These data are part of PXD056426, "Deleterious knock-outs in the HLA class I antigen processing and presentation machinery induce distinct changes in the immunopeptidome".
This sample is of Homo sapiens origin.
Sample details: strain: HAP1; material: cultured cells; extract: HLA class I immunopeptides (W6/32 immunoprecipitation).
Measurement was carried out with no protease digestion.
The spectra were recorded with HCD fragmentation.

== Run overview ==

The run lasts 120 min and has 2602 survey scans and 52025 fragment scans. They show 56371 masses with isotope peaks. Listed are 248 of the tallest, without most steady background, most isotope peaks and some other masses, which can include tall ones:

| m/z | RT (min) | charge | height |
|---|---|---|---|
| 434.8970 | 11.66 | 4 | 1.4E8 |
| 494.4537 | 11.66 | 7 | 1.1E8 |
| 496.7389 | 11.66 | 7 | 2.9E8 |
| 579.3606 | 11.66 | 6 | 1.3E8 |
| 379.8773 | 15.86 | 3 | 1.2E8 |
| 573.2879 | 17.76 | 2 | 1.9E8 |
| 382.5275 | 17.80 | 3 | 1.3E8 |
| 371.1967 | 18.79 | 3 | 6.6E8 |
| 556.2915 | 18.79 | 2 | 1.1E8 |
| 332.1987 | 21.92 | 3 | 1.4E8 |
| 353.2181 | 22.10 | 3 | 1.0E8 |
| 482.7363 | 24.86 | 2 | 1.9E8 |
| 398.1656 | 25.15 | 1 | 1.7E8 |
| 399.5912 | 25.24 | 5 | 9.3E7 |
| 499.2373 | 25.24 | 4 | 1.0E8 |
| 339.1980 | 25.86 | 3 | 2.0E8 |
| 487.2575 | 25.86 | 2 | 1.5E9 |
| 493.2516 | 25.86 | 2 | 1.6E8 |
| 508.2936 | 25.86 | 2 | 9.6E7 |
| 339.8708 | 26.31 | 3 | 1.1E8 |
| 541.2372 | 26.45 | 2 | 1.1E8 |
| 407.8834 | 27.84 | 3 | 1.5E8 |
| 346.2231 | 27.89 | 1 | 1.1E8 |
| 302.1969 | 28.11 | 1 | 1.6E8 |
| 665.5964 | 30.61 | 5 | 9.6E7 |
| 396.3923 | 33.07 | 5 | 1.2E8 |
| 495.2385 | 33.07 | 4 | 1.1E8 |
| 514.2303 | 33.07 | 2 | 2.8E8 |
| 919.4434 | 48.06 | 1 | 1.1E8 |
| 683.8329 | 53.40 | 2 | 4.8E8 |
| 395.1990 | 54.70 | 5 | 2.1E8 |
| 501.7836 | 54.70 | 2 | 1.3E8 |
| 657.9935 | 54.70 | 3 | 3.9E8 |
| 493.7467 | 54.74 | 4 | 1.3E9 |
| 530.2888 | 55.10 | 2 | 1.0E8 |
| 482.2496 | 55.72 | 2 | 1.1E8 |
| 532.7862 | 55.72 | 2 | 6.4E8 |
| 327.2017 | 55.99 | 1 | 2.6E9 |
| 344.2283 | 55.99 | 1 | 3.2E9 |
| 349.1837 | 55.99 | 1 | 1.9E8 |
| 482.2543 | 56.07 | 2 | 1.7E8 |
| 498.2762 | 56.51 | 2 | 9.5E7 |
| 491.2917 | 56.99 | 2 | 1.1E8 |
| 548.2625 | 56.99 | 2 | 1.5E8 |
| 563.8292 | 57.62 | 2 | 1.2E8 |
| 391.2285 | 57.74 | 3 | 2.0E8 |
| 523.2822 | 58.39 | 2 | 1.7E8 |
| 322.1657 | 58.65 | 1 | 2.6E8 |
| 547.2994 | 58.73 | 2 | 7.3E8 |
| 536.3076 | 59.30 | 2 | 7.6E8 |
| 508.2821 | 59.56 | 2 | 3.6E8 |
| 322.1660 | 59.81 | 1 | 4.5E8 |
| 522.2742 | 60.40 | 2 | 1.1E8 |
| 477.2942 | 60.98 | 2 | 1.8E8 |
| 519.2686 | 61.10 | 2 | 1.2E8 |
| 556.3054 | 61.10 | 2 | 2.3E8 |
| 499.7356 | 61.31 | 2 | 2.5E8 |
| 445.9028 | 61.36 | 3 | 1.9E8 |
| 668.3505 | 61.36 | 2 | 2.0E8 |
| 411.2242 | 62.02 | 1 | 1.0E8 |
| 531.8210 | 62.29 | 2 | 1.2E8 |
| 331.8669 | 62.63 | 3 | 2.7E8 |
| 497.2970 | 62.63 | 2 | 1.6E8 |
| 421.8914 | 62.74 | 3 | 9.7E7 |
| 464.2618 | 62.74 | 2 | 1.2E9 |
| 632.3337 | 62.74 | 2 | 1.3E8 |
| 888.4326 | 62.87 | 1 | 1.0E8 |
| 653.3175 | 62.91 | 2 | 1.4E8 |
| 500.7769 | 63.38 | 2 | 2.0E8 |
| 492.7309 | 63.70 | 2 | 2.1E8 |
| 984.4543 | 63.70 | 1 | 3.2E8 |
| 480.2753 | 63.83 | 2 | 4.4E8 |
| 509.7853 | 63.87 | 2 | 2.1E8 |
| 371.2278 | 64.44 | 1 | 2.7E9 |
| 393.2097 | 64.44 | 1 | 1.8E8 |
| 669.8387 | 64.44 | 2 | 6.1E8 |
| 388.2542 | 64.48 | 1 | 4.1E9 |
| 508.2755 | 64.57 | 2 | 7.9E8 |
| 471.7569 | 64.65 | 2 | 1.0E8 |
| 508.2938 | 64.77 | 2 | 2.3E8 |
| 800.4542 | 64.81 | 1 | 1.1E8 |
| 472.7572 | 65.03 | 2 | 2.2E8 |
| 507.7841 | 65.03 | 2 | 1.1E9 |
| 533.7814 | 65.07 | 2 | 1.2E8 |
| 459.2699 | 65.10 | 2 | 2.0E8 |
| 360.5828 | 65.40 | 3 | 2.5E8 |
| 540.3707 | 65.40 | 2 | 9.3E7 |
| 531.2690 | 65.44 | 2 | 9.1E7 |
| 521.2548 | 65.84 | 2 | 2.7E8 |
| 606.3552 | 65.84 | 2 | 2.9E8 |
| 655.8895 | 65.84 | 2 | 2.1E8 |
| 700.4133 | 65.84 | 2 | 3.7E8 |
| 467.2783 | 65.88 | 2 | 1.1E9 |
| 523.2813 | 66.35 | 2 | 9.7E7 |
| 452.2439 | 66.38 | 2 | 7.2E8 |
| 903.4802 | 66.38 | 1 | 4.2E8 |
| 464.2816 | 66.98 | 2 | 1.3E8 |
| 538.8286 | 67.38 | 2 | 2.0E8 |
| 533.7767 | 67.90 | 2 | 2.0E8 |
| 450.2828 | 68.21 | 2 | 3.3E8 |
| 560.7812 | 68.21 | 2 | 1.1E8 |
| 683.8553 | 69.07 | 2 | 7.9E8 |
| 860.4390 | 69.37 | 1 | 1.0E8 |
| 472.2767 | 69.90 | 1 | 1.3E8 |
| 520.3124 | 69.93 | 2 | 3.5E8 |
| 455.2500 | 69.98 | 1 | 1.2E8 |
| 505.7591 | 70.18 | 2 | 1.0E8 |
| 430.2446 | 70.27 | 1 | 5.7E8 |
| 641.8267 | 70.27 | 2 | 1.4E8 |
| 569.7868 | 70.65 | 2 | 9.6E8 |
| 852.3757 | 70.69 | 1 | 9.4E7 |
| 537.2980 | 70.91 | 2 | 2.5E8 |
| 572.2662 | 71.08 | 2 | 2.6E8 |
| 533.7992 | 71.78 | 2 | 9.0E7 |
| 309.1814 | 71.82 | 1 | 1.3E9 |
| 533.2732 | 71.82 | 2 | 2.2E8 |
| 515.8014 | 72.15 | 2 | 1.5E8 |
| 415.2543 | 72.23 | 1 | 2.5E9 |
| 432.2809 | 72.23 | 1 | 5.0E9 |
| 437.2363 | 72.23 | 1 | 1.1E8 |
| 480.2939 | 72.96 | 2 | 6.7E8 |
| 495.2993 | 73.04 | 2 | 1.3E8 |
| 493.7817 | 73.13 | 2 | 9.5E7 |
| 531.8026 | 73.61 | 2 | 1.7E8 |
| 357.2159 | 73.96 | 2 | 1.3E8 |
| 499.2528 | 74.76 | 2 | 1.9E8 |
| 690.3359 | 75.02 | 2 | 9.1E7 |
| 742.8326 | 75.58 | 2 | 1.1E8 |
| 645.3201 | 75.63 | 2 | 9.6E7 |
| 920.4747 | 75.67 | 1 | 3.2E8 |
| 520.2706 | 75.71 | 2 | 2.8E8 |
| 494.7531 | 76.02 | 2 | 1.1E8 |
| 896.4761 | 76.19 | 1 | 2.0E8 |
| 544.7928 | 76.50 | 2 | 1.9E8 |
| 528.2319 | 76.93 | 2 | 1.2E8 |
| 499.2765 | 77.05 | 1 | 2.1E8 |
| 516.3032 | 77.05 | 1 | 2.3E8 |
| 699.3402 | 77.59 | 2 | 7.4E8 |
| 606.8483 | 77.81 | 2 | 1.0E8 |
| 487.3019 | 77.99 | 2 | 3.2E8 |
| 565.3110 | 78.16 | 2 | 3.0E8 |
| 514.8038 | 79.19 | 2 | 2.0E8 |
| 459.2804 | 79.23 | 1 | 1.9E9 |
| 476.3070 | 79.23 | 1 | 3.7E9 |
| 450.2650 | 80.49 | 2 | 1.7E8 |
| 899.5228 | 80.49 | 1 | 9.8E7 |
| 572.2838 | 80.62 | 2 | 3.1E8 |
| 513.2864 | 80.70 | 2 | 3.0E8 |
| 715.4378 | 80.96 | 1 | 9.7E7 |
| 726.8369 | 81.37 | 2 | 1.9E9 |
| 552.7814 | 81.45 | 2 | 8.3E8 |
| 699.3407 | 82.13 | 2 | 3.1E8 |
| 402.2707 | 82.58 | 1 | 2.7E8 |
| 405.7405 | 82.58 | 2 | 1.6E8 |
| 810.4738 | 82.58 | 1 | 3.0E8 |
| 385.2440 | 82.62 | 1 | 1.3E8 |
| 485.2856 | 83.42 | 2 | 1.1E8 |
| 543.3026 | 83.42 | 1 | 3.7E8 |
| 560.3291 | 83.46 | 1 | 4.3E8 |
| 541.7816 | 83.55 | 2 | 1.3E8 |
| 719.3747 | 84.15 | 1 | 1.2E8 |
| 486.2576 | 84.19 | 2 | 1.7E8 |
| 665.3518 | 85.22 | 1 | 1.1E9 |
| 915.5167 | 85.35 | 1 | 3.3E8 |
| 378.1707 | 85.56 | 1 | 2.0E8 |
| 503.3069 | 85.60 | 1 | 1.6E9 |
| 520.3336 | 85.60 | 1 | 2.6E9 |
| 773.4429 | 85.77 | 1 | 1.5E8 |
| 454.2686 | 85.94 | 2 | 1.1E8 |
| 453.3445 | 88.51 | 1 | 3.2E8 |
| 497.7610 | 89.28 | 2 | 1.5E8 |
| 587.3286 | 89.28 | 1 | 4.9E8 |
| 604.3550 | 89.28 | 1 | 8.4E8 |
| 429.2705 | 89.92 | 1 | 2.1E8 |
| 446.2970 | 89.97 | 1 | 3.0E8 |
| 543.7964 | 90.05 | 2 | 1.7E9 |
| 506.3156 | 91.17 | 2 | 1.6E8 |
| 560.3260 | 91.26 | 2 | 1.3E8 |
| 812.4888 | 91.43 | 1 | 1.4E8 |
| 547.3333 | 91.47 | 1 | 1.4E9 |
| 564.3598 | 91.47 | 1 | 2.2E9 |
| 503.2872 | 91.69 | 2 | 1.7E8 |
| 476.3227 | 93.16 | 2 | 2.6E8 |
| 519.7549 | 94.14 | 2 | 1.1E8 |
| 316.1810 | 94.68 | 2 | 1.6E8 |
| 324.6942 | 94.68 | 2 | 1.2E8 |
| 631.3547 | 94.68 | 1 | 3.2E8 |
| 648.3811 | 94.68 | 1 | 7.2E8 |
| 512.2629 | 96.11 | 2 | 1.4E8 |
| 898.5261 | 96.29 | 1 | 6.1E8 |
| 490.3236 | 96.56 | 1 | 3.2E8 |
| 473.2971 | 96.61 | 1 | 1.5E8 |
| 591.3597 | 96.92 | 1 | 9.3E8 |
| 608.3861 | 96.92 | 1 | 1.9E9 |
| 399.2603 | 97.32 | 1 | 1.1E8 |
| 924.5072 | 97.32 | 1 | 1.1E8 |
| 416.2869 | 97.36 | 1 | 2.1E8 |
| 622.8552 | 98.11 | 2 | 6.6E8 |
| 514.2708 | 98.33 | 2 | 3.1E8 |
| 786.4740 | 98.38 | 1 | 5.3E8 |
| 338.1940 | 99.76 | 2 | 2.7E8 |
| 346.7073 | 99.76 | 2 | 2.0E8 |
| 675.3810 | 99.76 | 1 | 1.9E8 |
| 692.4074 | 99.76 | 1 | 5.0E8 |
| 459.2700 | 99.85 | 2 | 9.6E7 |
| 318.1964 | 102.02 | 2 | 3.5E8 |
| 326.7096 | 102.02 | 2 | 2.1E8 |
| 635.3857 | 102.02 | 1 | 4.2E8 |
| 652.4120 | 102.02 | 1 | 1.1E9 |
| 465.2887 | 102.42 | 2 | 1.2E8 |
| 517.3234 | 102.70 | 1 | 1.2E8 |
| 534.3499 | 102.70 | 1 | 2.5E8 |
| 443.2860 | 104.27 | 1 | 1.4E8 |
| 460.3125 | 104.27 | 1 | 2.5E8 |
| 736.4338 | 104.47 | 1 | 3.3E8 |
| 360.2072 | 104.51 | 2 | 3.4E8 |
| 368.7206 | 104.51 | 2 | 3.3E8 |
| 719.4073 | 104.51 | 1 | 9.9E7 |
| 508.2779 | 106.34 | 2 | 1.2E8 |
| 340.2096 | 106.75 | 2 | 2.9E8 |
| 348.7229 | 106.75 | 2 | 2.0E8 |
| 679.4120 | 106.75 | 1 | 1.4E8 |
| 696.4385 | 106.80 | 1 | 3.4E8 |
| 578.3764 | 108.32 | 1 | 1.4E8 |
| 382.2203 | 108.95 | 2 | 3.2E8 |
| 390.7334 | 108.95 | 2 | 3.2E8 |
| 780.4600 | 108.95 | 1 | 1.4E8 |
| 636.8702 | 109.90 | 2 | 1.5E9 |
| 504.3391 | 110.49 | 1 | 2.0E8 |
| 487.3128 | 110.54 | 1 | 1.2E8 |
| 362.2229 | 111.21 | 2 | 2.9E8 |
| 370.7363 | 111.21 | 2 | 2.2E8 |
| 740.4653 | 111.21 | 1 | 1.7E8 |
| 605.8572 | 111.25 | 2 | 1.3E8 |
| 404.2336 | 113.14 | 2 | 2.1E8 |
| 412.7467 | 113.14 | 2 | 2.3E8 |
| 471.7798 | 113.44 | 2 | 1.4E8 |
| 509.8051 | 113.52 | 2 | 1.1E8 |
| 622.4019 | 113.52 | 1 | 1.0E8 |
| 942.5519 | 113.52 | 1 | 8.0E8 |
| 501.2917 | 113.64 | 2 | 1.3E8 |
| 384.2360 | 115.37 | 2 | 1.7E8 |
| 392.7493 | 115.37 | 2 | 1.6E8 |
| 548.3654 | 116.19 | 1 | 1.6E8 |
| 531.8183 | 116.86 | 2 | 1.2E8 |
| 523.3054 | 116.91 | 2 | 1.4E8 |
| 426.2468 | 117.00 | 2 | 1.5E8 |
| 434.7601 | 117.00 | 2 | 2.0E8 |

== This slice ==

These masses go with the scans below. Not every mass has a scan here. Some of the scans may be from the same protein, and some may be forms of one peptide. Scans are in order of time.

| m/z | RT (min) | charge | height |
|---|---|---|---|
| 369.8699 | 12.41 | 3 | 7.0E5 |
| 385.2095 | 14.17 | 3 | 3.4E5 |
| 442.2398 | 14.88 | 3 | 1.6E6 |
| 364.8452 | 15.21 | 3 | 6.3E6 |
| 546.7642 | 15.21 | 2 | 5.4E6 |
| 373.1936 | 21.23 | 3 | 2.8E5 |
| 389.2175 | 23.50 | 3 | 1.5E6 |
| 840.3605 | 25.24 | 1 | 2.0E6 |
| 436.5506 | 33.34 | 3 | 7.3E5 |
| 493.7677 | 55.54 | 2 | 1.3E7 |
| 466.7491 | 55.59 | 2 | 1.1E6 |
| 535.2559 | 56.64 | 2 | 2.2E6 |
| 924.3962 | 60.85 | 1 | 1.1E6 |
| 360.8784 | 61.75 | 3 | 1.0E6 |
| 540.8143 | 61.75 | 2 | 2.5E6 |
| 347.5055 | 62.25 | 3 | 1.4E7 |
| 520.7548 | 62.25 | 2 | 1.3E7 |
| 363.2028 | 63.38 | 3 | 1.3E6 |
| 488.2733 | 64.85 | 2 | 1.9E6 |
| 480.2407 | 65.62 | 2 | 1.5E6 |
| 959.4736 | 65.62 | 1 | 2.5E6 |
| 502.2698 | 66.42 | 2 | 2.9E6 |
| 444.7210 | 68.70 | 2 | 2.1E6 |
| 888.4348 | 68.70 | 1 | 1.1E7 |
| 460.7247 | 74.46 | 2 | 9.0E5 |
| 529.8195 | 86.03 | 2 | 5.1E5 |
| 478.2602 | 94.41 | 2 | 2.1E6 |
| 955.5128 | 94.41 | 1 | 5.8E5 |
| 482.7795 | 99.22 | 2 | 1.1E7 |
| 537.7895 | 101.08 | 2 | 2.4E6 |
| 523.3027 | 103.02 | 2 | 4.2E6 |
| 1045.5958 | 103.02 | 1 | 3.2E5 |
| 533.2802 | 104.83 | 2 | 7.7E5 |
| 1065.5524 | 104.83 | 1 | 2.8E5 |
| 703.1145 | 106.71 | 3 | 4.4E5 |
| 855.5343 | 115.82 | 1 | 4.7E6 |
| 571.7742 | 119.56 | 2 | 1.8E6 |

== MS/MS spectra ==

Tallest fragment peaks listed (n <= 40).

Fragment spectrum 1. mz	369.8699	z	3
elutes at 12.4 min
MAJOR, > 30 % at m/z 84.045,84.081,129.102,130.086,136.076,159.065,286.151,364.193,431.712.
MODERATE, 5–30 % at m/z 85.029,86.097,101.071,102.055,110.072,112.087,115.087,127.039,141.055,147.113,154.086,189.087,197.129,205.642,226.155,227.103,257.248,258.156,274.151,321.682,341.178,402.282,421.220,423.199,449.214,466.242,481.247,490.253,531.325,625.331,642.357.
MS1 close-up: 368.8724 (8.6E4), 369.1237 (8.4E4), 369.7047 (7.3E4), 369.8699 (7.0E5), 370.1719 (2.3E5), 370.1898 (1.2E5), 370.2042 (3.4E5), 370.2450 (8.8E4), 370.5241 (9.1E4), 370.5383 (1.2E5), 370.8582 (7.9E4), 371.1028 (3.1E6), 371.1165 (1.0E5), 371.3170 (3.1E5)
Sequence: REYQERVK
Estimated probability: 0.99
Protein: Eukaryotic translation initiation factor 3 subunit A (EIF3A, Q14152)
Peak annotations:
  147.113 y1
  402.282 y3
  531.325 y4
  286.151 b2
  449.214 b3
  431.712 b6++
  481.247 b7++
  129.102 y1-H2O
  130.086 y1-NH3
  642.357 y5-NH3
  321.682 y5-NH3++
  423.199 b6-NH3++
  258.156 a2
  421.220 a3
  364.193 p-NH3+++
  84.045 immonium E-H2O
  84.081 immonium K-NH3
  101.071 immonium Q
  102.055 immonium E
  112.087 immonium R-NH3
  136.076 immonium Y

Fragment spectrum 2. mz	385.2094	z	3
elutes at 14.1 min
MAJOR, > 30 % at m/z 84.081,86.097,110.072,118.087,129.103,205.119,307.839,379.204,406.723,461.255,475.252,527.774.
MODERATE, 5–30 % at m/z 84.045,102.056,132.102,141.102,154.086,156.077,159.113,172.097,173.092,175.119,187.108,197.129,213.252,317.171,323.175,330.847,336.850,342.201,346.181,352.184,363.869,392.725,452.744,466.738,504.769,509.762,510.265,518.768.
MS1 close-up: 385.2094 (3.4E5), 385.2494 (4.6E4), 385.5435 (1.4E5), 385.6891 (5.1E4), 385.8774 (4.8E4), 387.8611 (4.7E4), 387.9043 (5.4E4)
Sequence: RLQEREHSV
Estimated probability: 0.99
Protein: Sentrin-specific protease 1 (SENP1, Q9P0U3)
Peak annotations:
  118.087 y1
  205.119 y2
  342.201 b5++
  406.723 b6++
  475.252 b7++
  518.768 b8++
  187.108 y2-H2O
  510.265 b4-NH3
  466.738 b7-NH3++
  509.762 b8-H2O++
  379.204 p-H2O+++
  84.045 immonium E-H2O
  86.097 immonium L/I
  102.056 immonium E
  110.072 immonium H

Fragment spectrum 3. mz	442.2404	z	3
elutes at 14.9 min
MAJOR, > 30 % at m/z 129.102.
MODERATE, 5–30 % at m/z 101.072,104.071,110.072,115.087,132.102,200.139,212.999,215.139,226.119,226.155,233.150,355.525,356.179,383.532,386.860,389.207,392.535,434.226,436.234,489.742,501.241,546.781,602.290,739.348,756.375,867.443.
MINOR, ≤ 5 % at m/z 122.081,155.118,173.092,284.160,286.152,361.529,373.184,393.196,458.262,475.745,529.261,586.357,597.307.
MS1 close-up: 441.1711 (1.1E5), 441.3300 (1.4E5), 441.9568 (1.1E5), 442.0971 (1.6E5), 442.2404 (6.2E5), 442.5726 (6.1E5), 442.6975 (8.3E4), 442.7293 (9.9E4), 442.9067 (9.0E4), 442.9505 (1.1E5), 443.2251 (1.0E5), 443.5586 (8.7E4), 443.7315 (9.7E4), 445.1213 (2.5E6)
Sequence: RESQTHKPQTL
Estimated probability: 0.99
Protein: Zinc finger SWIM domain-containing protein 8 (ZSWIM8, A7E2V4)
Peak annotations:
  132.102 y1
  233.150 y2
  458.262 y4
  586.357 y5
  286.152 b2
  373.184 b3
  501.241 b4
  602.290 b5
  739.348 b6
  867.443 b7
  434.226 b7++
  546.781 b9++
  597.307 b10++
  215.139 y2-H2O
  436.234 p-H2O+++
  101.072 immonium Q
  110.072 immonium H

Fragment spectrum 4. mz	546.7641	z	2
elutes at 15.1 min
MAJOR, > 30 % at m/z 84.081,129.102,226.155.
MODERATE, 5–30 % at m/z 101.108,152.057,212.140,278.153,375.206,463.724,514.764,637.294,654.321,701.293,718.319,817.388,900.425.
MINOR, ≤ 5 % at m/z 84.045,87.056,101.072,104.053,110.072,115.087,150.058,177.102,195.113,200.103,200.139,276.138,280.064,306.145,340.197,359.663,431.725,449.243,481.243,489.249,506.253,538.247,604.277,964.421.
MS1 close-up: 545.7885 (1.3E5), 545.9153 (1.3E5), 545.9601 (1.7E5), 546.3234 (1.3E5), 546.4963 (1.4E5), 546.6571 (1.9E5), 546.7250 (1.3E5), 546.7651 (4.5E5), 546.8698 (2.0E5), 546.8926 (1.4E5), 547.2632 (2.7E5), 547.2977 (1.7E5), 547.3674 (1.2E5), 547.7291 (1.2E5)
Sequence: KM[Oxidation]AQENPKM
Estimated probability: 0.99
Protein: Transcription factor SOX-2 (SOX2, P48431) (or a close relative)
Peak annotations:
  150.058 y1
  278.153 y2
  375.206 y3
  489.249 y4
  817.388 y7
  964.421 y8
  276.138 b2
  604.277 b5
  718.319 b6
  359.663 b6++
  900.425 y8-CH4SO
  212.140 b2-CH4SO
  654.321 b6-CH4SO
  701.293 b6-NH3
  463.724 b8-NH3++
  101.108 a1
  514.764 p-CH4SO++
  538.247 p-NH3++
  340.197 internal-NPK
  84.045 immonium E-H2O
  84.081 immonium K-NH3
  87.056 immonium N
  101.072 immonium Q
  104.053 immonium M

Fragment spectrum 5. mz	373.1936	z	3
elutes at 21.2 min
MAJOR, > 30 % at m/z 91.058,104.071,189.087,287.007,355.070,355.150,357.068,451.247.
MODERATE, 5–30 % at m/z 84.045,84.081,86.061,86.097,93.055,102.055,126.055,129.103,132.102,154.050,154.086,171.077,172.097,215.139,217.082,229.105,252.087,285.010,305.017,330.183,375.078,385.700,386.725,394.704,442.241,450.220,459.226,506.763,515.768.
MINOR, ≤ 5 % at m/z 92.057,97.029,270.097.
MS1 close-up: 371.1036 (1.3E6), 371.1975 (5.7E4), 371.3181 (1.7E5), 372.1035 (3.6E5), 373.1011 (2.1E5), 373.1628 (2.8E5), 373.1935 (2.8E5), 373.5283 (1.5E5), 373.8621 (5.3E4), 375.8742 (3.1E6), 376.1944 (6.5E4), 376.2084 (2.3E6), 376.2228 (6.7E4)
Sequence: SEEERAQRL
Estimated probability: 0.99
Protein: Bromodomain-containing protein 4 (BRD4, O60885)
Peak annotations:
  132.102 y1
  386.725 y6++
  451.247 y7++
  515.768 y8++
  217.082 b2
  442.241 y7-H2O++
  506.763 y8-H2O++
  189.087 a2
  84.045 immonium E-H2O
  86.097 immonium L/I
  102.055 immonium E

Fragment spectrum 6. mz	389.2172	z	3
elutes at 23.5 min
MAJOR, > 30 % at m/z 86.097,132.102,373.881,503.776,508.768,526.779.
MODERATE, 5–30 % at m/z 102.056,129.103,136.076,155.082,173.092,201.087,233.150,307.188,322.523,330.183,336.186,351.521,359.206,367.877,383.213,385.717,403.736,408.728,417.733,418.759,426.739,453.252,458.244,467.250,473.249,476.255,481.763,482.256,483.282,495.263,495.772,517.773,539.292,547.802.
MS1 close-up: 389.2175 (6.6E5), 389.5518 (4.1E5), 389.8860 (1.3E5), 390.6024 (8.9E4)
Sequence: AEERRKYTL
Estimated probability: 0.99
Protein: Microfibrillar-associated protein 1 (MFAP1, P55081)
Peak annotations:
  132.102 y1
  233.150 y2
  418.759 y6++
  483.282 y7++
  322.523 y7+++
  547.802 y8++
  201.087 b2
  385.717 b6++
  467.250 b7++
  517.773 b8++
  539.292 y8-NH3++
  458.244 b7-H2O++
  508.768 b8-H2O++
  173.092 a2
  383.213 p-H2O+++
  86.097 immonium L/I
  102.056 immonium E
  136.076 immonium Y

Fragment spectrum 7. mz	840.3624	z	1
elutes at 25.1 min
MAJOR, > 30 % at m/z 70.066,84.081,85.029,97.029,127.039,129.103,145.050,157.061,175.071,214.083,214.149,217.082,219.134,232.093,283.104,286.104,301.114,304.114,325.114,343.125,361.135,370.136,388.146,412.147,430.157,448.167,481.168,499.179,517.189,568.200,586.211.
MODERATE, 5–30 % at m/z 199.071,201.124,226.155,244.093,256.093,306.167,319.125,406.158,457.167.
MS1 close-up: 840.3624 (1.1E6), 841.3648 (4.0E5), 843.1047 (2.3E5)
Sequence: SESGSSSSL
Estimated probability: 0.90
Other contenders: SSGSSESSL 0.10
More than one peptide fits the precursor and some of the fragments.
Protein: Kelch repeat and BTB domain-containing protein 6 (KBTBD6, Q86V97)
Peak annotations, assuming the first:
  219.134 y2
  306.167 y3
  217.082 b2
  304.114 b3
  361.135 b4
  448.167 b5
  201.124 y2-H2O
  343.125 b4-H2O
  430.157 b5-H2O
  517.189 b6-H2O
  214.083 internal-SGS-H2O
  232.093 internal-SGS
  319.125 internal-SGSS

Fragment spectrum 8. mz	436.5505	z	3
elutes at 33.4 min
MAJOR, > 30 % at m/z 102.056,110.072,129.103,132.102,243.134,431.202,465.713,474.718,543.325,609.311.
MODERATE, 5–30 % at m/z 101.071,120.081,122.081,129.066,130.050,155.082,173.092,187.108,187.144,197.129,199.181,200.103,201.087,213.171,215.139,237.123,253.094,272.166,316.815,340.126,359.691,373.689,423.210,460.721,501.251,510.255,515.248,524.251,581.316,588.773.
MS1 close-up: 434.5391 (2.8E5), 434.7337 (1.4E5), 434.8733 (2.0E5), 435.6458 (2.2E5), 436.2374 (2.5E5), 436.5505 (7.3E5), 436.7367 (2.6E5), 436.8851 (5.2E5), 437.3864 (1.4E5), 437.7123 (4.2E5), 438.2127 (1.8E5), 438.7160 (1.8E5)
Sequence: REHSVHDSVEL
Estimated probability: 0.99
Protein: Sentrin-specific protease 1 (SENP1, Q9P0U3)
Peak annotations:
  132.102 y1
  423.210 b3
  609.311 b5
  373.689 b6++
  431.202 b7++
  474.718 b8++
  524.251 b9++
  588.773 b10++
  243.134 y2-H2O
  465.713 b8-H2O++
  515.248 b9-H2O++
  581.316 a5
  187.108 internal-SV
  253.094 internal-HD
  340.126 internal-HDS
  102.056 immonium E
  110.072 immonium H

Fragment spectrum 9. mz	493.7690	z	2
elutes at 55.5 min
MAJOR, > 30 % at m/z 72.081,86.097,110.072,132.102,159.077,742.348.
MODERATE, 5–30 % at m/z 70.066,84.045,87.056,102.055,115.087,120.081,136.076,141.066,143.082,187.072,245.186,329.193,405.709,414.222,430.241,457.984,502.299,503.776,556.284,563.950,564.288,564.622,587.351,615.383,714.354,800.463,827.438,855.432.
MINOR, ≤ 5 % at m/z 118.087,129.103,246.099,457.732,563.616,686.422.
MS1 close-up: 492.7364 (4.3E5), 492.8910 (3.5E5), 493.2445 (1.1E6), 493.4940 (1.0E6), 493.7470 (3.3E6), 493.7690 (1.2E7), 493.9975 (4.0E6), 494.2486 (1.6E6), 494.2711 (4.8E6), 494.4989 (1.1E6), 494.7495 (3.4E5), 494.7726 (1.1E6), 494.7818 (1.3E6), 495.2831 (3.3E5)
Sequence: GENVRGELL
Estimated probability: 0.99
Protein: CDK5 regulatory subunit-associated protein 3 (CDK5RAP3, Q96JB5)
Peak annotations:
  132.102 y1
  245.186 y2
  587.351 y5
  686.422 y6
  800.463 y7
  187.072 b2
  556.284 b5
  742.348 b7
  855.432 b8
  159.077 a2
  714.354 a7
  827.438 a8
  72.081 immonium V
  84.045 immonium E-H2O
  86.097 immonium L/I
  87.056 immonium N
  102.055 immonium E

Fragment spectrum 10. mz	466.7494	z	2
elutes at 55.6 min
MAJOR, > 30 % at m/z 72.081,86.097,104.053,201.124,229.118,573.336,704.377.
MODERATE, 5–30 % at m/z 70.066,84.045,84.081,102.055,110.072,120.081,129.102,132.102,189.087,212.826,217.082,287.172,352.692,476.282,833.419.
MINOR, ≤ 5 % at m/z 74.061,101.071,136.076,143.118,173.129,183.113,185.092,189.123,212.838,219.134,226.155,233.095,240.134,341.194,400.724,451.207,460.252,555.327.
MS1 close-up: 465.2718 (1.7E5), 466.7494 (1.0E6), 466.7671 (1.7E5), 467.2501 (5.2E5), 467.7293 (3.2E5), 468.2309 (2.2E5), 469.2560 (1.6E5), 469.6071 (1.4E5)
Sequence: VEMPSRTL
Estimated probability: 0.99
Protein: Regulating synaptic membrane exocytosis protein 4 (RIMS4, Q9H426)
Peak annotations:
  132.102 y1
  476.282 y4
  573.336 y5
  287.172 y5++
  704.377 y6
  352.692 y6++
  833.419 y7
  229.118 b2
  555.327 y5-H2O
  201.124 a2
  185.092 internal-PS
  341.194 internal-PSR
  70.066 immonium P
  72.081 immonium V
  74.061 immonium T
  84.045 immonium E-H2O
  86.097 immonium L/I
  102.055 immonium E
  104.053 immonium M

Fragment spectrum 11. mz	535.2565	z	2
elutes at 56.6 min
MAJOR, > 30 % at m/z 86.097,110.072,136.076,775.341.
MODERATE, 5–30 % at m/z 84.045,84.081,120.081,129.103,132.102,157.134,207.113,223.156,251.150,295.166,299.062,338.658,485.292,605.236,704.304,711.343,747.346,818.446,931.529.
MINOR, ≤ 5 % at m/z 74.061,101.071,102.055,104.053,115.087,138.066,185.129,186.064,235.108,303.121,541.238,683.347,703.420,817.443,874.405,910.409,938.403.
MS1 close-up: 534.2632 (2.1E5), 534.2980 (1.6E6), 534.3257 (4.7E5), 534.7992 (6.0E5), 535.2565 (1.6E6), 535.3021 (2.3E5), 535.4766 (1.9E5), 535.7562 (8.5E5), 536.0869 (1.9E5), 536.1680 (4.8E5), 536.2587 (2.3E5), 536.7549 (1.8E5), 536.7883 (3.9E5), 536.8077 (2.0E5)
Sequence: REGM[Oxidation]DVAYL
Estimated probability: 0.98
Protein: Kelch repeat and BTB domain-containing protein 6 (KBTBD6, Q86V97) (or a close relative)
Peak annotations:
  132.102 y1
  295.166 y2
  605.236 b5
  303.121 b5++
  704.304 b6
  775.341 b7
  938.403 b8
  541.238 b5-CH4SO
  711.343 b7-CH4SO
  874.405 b8-CH4SO
  747.346 a7
  910.409 a8
  207.113 internal-AY-CO
  235.108 internal-AY
  84.045 immonium E-H2O
  86.097 immonium L/I
  102.055 immonium E
  104.053 immonium M
  136.076 immonium Y

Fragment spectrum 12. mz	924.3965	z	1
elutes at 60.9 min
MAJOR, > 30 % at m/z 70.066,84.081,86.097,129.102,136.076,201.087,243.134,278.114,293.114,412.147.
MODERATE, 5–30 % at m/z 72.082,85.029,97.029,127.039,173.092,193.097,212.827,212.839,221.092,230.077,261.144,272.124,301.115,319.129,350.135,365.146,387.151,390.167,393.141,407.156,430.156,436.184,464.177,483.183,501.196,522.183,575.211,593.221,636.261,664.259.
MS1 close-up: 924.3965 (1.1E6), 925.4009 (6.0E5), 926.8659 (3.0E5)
Sequence: AEADGGYEL
Estimated probability: 0.99
Protein: Phospholipid phosphatase-related protein type 3 (PLPPR3, Q6T4P5)
Peak annotations:
  261.144 y2
  201.087 b2
  272.124 b3
  387.151 b4
  501.196 b6
  664.259 b7
  243.134 y2-H2O
  483.183 b6-H2O
  173.092 a2
  636.261 a7
  230.077 internal-DGG
  278.114 internal-GGY
  301.115 internal-ADGG
  350.135 internal-GYE
  393.141 internal-DGGY
  407.156 internal-GGYE
  86.097 immonium L/I
  136.076 immonium Y

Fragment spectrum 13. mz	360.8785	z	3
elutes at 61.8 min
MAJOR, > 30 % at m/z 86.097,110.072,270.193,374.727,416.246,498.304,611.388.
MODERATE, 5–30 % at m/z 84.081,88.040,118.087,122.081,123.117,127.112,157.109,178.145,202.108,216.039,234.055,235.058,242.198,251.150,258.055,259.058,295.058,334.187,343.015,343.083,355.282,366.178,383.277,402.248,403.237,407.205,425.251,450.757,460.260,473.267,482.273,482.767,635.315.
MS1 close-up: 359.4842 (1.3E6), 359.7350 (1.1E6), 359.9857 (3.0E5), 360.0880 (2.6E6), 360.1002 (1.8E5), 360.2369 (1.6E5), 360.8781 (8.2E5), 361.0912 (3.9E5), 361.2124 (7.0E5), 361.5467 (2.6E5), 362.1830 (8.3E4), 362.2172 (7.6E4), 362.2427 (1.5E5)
Sequence: RLIDLHTNV
Estimated probability: 0.99
Protein: Sec1 family domain-containing protein 1 (SCFD1, Q8WVM8)
Peak annotations:
  118.087 y1
  270.193 b2
  383.277 b3
  498.304 b4
  611.388 b5
  374.727 b6++
  425.251 b7++
  482.273 b8++
  416.246 b7-H2O++
  473.267 b8-H2O++
  242.198 a2
  355.282 a3
  251.150 internal-LH
  366.178 internal-DLH
  86.097 immonium L/I
  88.040 immonium D
  110.072 immonium H

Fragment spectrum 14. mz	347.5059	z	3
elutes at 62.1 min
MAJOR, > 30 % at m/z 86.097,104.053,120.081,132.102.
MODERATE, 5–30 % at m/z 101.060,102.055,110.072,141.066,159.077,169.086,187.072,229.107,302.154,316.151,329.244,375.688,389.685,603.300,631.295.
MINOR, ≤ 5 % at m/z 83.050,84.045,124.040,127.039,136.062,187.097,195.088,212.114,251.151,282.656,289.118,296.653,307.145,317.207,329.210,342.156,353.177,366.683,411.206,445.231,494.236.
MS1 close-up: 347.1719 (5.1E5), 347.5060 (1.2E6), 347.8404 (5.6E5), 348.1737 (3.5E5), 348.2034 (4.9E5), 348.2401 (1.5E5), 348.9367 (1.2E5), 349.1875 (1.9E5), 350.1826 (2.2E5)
Sequence: GELHGHFML
Estimated probability: 0.98
Protein: Zinc finger protein 428 (ZNF428, Q96B54)
Peak annotations:
  132.102 y1
  187.072 b2
  494.236 b5
  631.295 b6
  316.151 b6++
  389.685 b7++
  307.145 b6-H2O++
  159.077 a2
  603.300 a6
  195.088 internal-HG
  251.151 internal-LH
  342.156 internal-GHF
  445.231 internal-LHGH
  84.045 immonium E-H2O
  86.097 immonium L/I
  102.055 immonium E
  104.053 immonium M
  110.072 immonium H
  120.081 immonium F

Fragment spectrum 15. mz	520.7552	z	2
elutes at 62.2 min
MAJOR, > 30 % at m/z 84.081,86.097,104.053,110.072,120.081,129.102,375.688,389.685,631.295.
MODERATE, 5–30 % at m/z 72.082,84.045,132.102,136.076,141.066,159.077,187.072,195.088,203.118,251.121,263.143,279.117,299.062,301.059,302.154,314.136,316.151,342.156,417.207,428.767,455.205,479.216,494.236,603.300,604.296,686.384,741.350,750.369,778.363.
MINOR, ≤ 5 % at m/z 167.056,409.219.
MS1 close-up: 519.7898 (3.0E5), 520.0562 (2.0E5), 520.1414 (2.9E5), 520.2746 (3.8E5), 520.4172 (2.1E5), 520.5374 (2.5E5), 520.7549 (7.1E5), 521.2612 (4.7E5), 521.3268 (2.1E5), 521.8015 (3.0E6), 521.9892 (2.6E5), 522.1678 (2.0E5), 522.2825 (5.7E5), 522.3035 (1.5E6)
The same neutral mass as scan 14, in a different charge state and at about the same time. Shared peaks include scan 14's b2, b5, b6, b6++, b7++ and y1.
Sequence: GELHGHFML
Estimated probability: 0.99
Protein: Zinc finger protein 428 (ZNF428, Q96B54)
Peak annotations:
  132.102 y1
  263.143 y2
  604.296 y5
  741.350 y6
  187.072 b2
  494.236 b5
  631.295 b6
  316.151 b6++
  778.363 b7
  389.685 b7++
  455.205 b8++
  159.077 a2
  603.300 a6
  750.369 a7
  195.088 internal-HG
  251.121 internal-FM-CO
  279.117 internal-FM
  342.156 internal-GHF
  479.216 internal-HGHF
  84.045 immonium E-H2O
  86.097 immonium L/I
  104.053 immonium M
  110.072 immonium H
  120.081 immonium F

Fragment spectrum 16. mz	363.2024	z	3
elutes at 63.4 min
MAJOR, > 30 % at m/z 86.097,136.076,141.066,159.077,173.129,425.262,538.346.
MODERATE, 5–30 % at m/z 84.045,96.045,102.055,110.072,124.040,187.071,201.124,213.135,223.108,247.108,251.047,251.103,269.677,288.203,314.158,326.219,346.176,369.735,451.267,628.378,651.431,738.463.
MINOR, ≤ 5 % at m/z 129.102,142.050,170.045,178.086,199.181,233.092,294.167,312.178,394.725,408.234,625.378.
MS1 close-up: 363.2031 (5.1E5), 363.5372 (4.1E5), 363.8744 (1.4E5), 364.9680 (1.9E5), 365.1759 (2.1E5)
Sequence: GEYSILHRL
Estimated probability: 0.99
Protein: Phospholipase D2 (PLD2, O14939)
Peak annotations:
  288.203 y2
  425.262 y3
  213.135 y3++
  538.346 y4
  269.677 y4++
  651.431 y5
  326.219 y5++
  738.463 y6
  369.735 y6++
  451.267 y7++
  187.071 b2
  408.234 y3-NH3
  159.077 a2
  173.129 internal-SI-CO
  201.124 internal-SI
  223.108 internal-YS-CO
  233.092 internal-YS-H2O
  251.103 internal-YS
  294.167 internal-HR
  84.045 immonium E-H2O
  86.097 immonium L/I
  102.055 immonium E
  110.072 immonium H
  136.076 immonium Y

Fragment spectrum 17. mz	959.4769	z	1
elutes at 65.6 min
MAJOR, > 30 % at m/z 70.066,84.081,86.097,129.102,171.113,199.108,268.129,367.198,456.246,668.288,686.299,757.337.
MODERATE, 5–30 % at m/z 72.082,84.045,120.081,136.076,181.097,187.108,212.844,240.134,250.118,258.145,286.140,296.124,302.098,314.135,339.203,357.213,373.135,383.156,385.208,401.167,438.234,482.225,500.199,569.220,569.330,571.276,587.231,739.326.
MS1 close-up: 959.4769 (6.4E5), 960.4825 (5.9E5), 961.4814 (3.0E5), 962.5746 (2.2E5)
Sequence: GEDPTSVAIA
Estimated probability: 0.90
Protein: Upstream stimulatory factor 1 (USF1, P22415)
Peak annotations:
  302.098 b3
  500.199 b5
  587.231 b6
  686.299 b7
  757.337 b8
  569.220 b6-H2O
  668.288 b7-H2O
  739.326 b8-H2O
  240.134 internal-SVA-H2O
  258.145 internal-SVA
  268.129 internal-PTS-H2O
  286.140 internal-PTS
  296.124 internal-DPT-H2O
  314.135 internal-DPT
  385.208 internal-PTSV
  401.167 internal-DPTS
  456.246 internal-PTSVA
  569.330 internal-PTSVAI
  70.066 immonium P
  72.082 immonium V
  84.045 immonium E-H2O
  86.097 immonium L/I

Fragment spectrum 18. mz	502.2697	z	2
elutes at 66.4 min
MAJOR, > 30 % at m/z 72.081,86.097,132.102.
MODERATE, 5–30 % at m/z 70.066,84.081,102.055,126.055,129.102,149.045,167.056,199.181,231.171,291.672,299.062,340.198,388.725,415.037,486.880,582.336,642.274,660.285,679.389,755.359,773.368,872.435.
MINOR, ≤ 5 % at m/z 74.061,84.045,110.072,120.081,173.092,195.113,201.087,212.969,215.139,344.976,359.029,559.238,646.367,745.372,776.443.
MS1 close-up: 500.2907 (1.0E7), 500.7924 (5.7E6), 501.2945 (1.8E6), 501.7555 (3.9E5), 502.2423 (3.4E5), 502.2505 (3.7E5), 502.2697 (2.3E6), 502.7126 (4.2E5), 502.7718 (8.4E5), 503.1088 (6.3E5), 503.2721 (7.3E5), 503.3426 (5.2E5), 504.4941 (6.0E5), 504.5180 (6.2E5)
Sequence: KEGEDTLVL
Estimated probability: 0.99
Protein: tRNA (32-2'-O)-methyltransferase regulator THADA (THADA, Q6YHU6)
Peak annotations:
  132.102 y1
  231.171 y2
  559.238 b5
  660.285 b6
  773.368 b7
  872.435 b8
  642.274 b6-H2O
  755.359 b7-H2O
  745.372 a7
  215.139 internal-TL
  72.081 immonium V
  74.061 immonium T
  84.045 immonium E-H2O
  84.081 immonium K-NH3
  86.097 immonium L/I
  102.055 immonium E

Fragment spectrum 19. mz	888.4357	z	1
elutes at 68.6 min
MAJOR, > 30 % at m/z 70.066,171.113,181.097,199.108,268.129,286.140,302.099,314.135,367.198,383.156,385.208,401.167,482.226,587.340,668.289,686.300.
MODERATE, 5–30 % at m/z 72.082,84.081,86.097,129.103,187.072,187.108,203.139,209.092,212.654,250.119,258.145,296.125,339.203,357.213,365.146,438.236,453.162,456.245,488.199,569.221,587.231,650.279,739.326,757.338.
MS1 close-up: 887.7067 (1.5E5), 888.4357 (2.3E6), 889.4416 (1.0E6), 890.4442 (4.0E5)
Relative to scan 17, this peptide measures about 71.04 Da lighter. Shared peaks include scan 17's b3, b6, b7 and b8.
Sequence: GEDPTSVAI
Estimated probability: 0.99
Protein: Upstream stimulatory factor 1 (USF1, P22415)
Peak annotations:
  203.139 y2
  587.340 y6
  187.072 b2
  302.099 b3
  587.231 b6
  686.300 b7
  757.338 b8
  569.221 b6-H2O
  668.289 b7-H2O
  739.326 b8-H2O
  258.145 internal-SVA
  268.129 internal-PTS-H2O
  286.140 internal-PTS
  296.125 internal-DPT-H2O
  314.135 internal-DPT
  385.208 internal-PTSV
  401.167 internal-DPTS
  456.245 internal-PTSVA
  70.066 immonium P
  72.082 immonium V
  86.097 immonium L/I

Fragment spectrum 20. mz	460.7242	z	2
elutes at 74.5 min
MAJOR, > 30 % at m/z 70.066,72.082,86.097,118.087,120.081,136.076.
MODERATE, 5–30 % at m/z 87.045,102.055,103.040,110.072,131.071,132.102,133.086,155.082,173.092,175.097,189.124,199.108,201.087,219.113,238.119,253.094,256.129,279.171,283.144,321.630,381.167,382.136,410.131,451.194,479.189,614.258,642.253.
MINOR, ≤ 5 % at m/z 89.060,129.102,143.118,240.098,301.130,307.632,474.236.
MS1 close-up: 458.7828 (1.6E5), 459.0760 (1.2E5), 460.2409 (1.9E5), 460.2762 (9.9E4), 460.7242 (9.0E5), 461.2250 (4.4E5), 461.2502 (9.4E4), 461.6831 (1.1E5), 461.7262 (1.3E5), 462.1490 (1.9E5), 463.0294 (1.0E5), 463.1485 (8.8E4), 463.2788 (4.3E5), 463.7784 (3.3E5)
Sequence: AEEPGTFAV
Estimated probability: 0.65
Other contenders: GPTVDGDFL 0.15
More than one peptide fits the precursor and some of the fragments.
Protein: Rab proteins geranylgeranyltransferase component A 1 (CHM, P24386), if the peptide is right
Peak annotations, assuming the first:
  118.087 y1
  189.124 y2
  201.087 b2
  173.092 a2
  155.082 internal-PG
  219.113 internal-FA
  238.119 internal-PGT-H2O
  256.129 internal-PGT
  474.236 internal-PGTFA
  70.066 immonium P
  72.082 immonium V
  102.055 immonium E
  120.081 immonium F

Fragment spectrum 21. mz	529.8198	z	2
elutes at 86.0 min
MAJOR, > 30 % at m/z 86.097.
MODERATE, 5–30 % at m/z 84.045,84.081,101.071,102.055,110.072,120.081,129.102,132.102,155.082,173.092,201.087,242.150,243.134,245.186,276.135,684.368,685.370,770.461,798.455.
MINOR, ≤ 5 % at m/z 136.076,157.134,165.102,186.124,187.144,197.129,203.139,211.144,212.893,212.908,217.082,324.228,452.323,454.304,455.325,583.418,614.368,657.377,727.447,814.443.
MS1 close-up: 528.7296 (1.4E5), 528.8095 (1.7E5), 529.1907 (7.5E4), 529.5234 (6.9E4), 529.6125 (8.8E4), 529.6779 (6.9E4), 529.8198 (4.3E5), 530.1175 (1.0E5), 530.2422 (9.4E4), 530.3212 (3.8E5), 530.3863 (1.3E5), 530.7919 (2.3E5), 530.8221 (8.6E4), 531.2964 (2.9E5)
Sequence: AEFQKPILL
Estimated probability: 0.99
Protein: E3 ubiquitin-protein ligase RNFT1 (RNFT1, Q5M7Z0)
Peak annotations:
  132.102 y1
  245.186 y2
  455.325 y4
  583.418 y5
  201.087 b2
  814.443 b7
  173.092 a2
  211.144 internal-PI
  276.135 internal-FQ
  324.228 internal-PIL
  452.323 internal-KPIL
  84.045 immonium E-H2O
  84.081 immonium K-NH3
  86.097 immonium L/I
  101.071 immonium Q
  102.055 immonium E
  120.081 immonium F

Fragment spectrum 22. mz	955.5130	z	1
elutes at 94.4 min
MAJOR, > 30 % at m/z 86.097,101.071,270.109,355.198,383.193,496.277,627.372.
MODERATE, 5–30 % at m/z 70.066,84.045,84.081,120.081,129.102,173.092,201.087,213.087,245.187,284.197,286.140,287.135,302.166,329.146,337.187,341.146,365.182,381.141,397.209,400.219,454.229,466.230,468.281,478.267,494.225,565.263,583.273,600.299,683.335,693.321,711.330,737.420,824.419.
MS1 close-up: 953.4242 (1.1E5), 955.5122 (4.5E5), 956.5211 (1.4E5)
Sequence: AEQPDGLIL
Estimated probability: 0.98
Protein: Carbamoyl-phosphate synthase [ammonia], mitochondrial (CPS1, P31327)
Peak annotations:
  245.187 y2
  627.372 y6
  201.087 b2
  329.146 b3
  711.330 b7
  824.419 b8
  737.420 y7-H2O
  693.321 b7-H2O
  173.092 a2
  683.335 a7
  270.109 internal-PDG
  284.197 internal-GLI
  286.140 internal-DGL
  341.146 internal-QPD
  383.193 internal-PDGL
  496.277 internal-PDGLI
  70.066 immonium P
  84.045 immonium E-H2O
  86.097 immonium L/I
  101.071 immonium Q

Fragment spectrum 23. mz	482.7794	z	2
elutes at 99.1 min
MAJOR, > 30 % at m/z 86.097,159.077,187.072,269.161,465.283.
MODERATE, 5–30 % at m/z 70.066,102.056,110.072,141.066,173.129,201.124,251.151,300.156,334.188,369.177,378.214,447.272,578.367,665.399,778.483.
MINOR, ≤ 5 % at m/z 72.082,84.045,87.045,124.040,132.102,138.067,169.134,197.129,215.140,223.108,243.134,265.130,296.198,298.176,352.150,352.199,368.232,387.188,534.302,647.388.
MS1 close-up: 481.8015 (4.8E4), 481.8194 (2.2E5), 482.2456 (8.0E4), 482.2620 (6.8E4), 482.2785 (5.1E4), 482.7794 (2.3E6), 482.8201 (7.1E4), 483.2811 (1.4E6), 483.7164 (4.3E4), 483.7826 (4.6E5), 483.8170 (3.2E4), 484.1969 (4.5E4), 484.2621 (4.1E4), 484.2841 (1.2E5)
Sequence: GELSLPVHL
Estimated probability: 0.99
Protein: FIGNL1-interacting regulator of recombination and mitosis (FIRRM, Q9NSG2)
Peak annotations:
  132.102 y1
  269.161 y2
  368.232 y3
  465.283 y4
  578.367 y5
  665.399 y6
  778.483 y7
  187.072 b2
  300.156 b3
  387.188 b4
  251.151 y2-H2O
  447.272 y4-H2O
  647.388 y6-H2O
  369.177 b4-H2O
  159.077 a2
  169.134 internal-PV-CO
  173.129 internal-LS-CO
  197.129 internal-PV
  201.124 internal-LS
  215.140 internal-EL-CO
  243.134 internal-EL
  298.176 internal-SLP
  334.188 internal-PVH
  70.066 immonium P
  72.082 immonium V
  84.045 immonium E-H2O
  86.097 immonium L/I
  102.056 immonium E
  110.072 immonium H

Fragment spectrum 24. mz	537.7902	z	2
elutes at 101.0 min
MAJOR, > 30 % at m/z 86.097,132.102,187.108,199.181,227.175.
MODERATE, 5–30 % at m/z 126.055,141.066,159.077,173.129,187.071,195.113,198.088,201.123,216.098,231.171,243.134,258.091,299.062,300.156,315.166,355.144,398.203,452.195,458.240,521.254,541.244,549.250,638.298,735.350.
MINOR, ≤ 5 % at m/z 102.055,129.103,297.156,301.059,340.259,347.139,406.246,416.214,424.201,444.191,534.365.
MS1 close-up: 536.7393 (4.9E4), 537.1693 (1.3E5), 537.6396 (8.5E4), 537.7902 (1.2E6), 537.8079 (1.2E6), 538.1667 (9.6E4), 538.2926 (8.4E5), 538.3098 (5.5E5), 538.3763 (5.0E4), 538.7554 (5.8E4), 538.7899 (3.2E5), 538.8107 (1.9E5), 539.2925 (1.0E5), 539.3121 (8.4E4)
Sequence: GELESLNTVL
Estimated probability: 0.90
Protein: FIGNL1-interacting regulator of recombination and mitosis (FIRRM, Q9NSG2)
Peak annotations:
  132.102 y1
  231.171 y2
  187.071 b2
  300.156 b3
  159.077 a2
  297.156 internal-SLN-H2O
  315.166 internal-SLN
  416.214 internal-SLNT
  86.097 immonium L/I
  102.055 immonium E

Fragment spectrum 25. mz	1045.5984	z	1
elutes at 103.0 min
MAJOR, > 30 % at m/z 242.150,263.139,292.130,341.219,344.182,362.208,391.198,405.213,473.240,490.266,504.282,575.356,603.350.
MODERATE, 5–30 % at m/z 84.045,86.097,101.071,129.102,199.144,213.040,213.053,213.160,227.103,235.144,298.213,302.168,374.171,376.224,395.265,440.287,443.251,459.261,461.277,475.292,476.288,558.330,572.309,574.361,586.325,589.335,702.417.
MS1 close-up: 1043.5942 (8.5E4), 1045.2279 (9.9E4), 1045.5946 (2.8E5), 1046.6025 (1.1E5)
Sequence: VLQYVVPEV
Estimated probability: 0.99
Protein: Eukaryotic translation initiation factor 3 subunit A (EIF3A, Q14152)
Peak annotations:
  344.182 y3
  443.251 y4
  213.160 b2
  341.219 b3
  504.282 b4
  603.350 b5
  702.417 b6
  586.325 b5-NH3
  476.288 a4
  575.356 a5
  362.208 internal-YVV
  391.198 internal-QYV
  405.213 internal-LQY
  459.261 internal-YVVP
  490.266 internal-QYVV
  84.045 immonium E-H2O
  86.097 immonium L/I
  101.071 immonium Q

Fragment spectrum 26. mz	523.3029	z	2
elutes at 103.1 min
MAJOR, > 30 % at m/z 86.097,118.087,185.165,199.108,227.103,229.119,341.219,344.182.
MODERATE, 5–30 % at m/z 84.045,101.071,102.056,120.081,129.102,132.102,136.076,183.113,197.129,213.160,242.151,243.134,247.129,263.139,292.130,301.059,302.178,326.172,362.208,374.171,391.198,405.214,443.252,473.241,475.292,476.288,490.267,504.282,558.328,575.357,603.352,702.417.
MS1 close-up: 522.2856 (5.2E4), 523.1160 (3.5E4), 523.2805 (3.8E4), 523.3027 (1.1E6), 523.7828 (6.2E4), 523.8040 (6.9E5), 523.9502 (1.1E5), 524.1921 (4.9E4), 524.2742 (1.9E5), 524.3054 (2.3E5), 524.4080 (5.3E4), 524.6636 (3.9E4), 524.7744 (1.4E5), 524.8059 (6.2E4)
The same neutral mass as scan 25, at another charge and at about the same time. Shared peaks include scan 25's b2, b3, b4, b5, b6, y3 and y4.
Sequence: VLQYVVPEV
Estimated probability: 0.99
Protein: Eukaryotic translation initiation factor 3 subunit A (EIF3A, Q14152)
Peak annotations:
  118.087 y1
  247.129 y2
  344.182 y3
  443.252 y4
  213.160 b2
  341.219 b3
  504.282 b4
  603.352 b5
  702.417 b6
  229.119 y2-H2O
  326.172 y3-H2O
  185.165 a2
  476.288 a4
  575.357 a5
  197.129 internal-VP
  199.108 internal-PE-CO
  227.103 internal-PE
  242.151 internal-LQ
  263.139 internal-YV
  292.130 internal-QY
  362.208 internal-YVV
  391.198 internal-QYV
  405.214 internal-LQY
  490.267 internal-QYVV
  84.045 immonium E-H2O
  86.097 immonium L/I
  101.071 immonium Q
  102.056 immonium E
  136.076 immonium Y

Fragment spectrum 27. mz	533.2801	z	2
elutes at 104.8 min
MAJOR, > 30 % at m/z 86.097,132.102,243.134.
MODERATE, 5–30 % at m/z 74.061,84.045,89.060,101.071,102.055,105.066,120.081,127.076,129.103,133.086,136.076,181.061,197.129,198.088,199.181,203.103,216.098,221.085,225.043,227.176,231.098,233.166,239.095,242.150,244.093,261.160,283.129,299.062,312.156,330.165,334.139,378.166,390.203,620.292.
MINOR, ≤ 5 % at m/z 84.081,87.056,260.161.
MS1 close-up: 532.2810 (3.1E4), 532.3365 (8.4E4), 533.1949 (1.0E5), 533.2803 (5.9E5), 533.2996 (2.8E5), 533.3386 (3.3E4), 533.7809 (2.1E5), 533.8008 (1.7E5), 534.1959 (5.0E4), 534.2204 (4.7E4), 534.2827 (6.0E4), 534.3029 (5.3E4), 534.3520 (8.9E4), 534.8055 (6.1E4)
Sequence: TEFLEVSQL
Estimated probability: 0.95
Protein: Phospholipase D2 (PLD2, O14939)
Peak annotations:
  132.102 y1
  260.161 y2
  231.098 b2
  378.166 b3
  620.292 b5
  242.150 y2-H2O
  243.134 y2-NH3
  330.165 y3-NH3
  74.061 a1
  203.103 a2
  198.088 internal-SQ-H2O
  216.098 internal-SQ
  233.166 internal-FL-CO
  261.160 internal-FL
  390.203 internal-EFL
  84.045 immonium E-H2O
  86.097 immonium L/I
  101.071 immonium Q
  102.055 immonium E
  120.081 immonium F

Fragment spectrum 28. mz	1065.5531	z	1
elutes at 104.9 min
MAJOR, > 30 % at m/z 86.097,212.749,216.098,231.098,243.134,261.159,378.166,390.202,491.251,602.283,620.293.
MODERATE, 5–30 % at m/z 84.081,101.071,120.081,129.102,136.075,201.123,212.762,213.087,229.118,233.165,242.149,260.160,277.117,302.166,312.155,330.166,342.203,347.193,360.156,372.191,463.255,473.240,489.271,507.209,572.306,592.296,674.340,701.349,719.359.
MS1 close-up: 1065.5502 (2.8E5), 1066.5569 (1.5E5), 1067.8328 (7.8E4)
The same neutral mass as scan 27, at another charge and at about the same time. The peaks in common include that scan's b2, b3, b5 and y2.
Sequence: TEFLEVSQL
Estimated probability: 0.99
Protein: Phospholipase D2 (PLD2, O14939)
Peak annotations:
  260.160 y2
  347.193 y3
  231.098 b2
  378.166 b3
  491.251 b4
  620.293 b5
  719.359 b6
  242.149 y2-H2O
  473.240 b4-H2O
  602.283 b5-H2O
  701.349 b6-H2O
  463.255 a4
  592.296 a5
  201.123 internal-EV-CO
  216.098 internal-SQ
  229.118 internal-EV
  233.165 internal-FL-CO
  243.134 internal-LE
  261.159 internal-FL
  277.117 internal-EF
  342.203 internal-LEV
  372.191 internal-EFL-H2O
  390.202 internal-EFL
  489.271 internal-FLEV
  86.097 immonium L/I
  101.071 immonium Q
  120.081 immonium F

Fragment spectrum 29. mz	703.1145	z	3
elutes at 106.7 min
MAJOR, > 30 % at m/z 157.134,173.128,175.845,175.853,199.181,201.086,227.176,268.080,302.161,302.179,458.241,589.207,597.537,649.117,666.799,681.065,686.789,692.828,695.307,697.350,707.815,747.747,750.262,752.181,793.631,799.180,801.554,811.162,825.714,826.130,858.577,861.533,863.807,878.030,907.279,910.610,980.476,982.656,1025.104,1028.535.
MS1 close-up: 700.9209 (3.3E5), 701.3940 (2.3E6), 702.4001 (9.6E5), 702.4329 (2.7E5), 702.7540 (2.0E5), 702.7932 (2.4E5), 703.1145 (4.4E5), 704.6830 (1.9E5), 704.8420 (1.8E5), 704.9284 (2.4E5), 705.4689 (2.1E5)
Sequence: unassigned

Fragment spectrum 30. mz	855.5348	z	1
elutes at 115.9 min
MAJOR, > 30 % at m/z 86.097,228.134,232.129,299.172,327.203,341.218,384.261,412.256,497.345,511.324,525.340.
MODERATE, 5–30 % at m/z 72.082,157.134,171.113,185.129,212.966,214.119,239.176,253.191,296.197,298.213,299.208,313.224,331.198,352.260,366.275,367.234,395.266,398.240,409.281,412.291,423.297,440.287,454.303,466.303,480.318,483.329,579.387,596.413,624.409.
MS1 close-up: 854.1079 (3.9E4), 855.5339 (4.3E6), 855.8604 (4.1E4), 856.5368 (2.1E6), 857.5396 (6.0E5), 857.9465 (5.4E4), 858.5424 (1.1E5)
Sequence: VAGAVILGGV
Estimated probability: 0.80
Other contenders: AVGLAVLNV 0.10
More than one peptide fits the precursor and some of the fragments.
Peak annotations, assuming the first:
  232.129 y3
  171.113 b2
  228.134 b3
  299.172 b4
  398.240 b5
  511.324 b6
  624.409 b7
  214.119 y3-H2O
  327.203 y4-H2O
  483.329 a6
  596.413 a7
  341.218 internal-GAVI
  72.082 immonium V
  86.097 immonium L/I

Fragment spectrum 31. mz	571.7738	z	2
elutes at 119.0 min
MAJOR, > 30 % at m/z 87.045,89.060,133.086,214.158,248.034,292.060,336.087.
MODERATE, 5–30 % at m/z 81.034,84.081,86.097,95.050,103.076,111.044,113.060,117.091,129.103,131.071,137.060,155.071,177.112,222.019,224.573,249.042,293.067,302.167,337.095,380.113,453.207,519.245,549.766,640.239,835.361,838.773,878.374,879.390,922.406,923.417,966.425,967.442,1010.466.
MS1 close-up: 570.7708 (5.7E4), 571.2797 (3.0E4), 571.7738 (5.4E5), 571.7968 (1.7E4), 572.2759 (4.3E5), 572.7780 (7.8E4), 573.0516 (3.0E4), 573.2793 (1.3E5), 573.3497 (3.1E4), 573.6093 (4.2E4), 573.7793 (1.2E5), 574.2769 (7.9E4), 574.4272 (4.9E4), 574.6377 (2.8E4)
Sequence: no confident match

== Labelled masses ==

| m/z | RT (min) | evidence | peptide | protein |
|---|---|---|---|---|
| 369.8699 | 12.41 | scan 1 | REYQERVK | EIF3A |
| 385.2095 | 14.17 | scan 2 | RLQEREHSV | SENP1 |
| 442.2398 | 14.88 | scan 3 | RESQTHKPQTL | ZSWIM8 |
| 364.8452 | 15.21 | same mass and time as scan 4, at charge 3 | KM[Oxidation]AQENPKM | SOX2 (or a close relative) |
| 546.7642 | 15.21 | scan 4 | KM[Oxidation]AQENPKM | SOX2 (or a close relative) |
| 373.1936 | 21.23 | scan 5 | SEEERAQRL | BRD4 |
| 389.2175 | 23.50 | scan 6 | AEERRKYTL | MFAP1 |
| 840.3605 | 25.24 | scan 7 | SESGSSSSL | KBTBD6 |
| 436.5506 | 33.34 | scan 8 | REHSVHDSVEL | SENP1 |
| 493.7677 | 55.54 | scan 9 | GENVRGELL | CDK5RAP3 |
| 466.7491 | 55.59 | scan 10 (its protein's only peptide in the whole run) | VEMPSRTL | RIMS4 (rests on one peptide) |
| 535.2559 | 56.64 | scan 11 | REGM[Oxidation]DVAYL | KBTBD6 (or a close relative) |
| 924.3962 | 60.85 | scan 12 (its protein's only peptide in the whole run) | AEADGGYEL | PLPPR3 (rests on one peptide) |
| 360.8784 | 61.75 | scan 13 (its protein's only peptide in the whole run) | RLIDLHTNV | SCFD1 (rests on one peptide) |
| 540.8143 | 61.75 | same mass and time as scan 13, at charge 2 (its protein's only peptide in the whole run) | RLIDLHTNV | SCFD1 (rests on one peptide) |
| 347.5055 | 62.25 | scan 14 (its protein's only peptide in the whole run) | GELHGHFML | ZNF428 (rests on one peptide) |
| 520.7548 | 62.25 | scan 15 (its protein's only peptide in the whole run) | GELHGHFML | ZNF428 (rests on one peptide) |
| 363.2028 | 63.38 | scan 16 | GEYSILHRL | PLD2 |
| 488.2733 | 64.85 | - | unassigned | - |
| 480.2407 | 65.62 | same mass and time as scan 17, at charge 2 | GEDPTSVAIA | USF1 |
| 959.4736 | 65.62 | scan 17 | GEDPTSVAIA | USF1 |
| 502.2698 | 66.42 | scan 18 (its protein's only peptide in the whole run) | KEGEDTLVL | THADA (rests on one peptide) |
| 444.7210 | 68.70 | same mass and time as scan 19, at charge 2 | GEDPTSVAI | USF1 |
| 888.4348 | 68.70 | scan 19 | GEDPTSVAI | USF1 |
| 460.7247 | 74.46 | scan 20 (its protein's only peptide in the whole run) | AEEPGTFAV (uncertain) | CHM, if the peptide is right (rests on one peptide) |
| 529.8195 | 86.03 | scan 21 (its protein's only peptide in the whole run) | AEFQKPILL | RNFT1 (rests on one peptide) |
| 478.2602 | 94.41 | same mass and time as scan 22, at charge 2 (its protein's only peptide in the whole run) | AEQPDGLIL | CPS1 (rests on one peptide) |
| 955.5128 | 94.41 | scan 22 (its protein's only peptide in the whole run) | AEQPDGLIL | CPS1 (rests on one peptide) |
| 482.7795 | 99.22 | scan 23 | GELSLPVHL | FIRRM |
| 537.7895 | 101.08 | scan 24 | GELESLNTVL | FIRRM |
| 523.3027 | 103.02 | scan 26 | VLQYVVPEV | EIF3A |
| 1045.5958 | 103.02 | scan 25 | VLQYVVPEV | EIF3A |
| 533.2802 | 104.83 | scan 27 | TEFLEVSQL | PLD2 |
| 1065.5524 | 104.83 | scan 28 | TEFLEVSQL | PLD2 |
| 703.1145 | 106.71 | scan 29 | unassigned | - |
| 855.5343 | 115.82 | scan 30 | VAGAVILGGV (uncertain) | - |
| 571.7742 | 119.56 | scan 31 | unassigned | - |

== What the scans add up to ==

- Scans 1, 25 and 26: 2 peptides of Eukaryotic translation initiation factor 3 subunit A (EIF3A, Q14152). These scans cover residues 379-387 and 842-849 of its 1382 residues.
- Scans 2 and 8: 2 peptides of Sentrin-specific protease 1 (SENP1, Q9P0U3). These scans cover residues 374-388 of its 644 residues.
- Scans 7 and 11: 2 peptides of Kelch repeat and BTB domain-containing protein 6 (KBTBD6, Q86V97). These scans cover residues 425-433 and 654-662 of its 674 residues. 1 of the peptides could also come from a close relative.
- Scans 16, 27 and 28: 2 peptides of Phospholipase D2 (PLD2, O14939). These scans cover residues 186-194 and 713-721 of its 933 residues.
- Scans 17 and 19: 2 peptides of Upstream stimulatory factor 1 (USF1, P22415). These scans cover residues 25-34 of its 310 residues.
- Scans 23 and 24: 2 peptides of FIGNL1-interacting regulator of recombination and mitosis (FIRRM, Q9NSG2). These scans cover residues 392-400 and 570-579 of its 853 residues.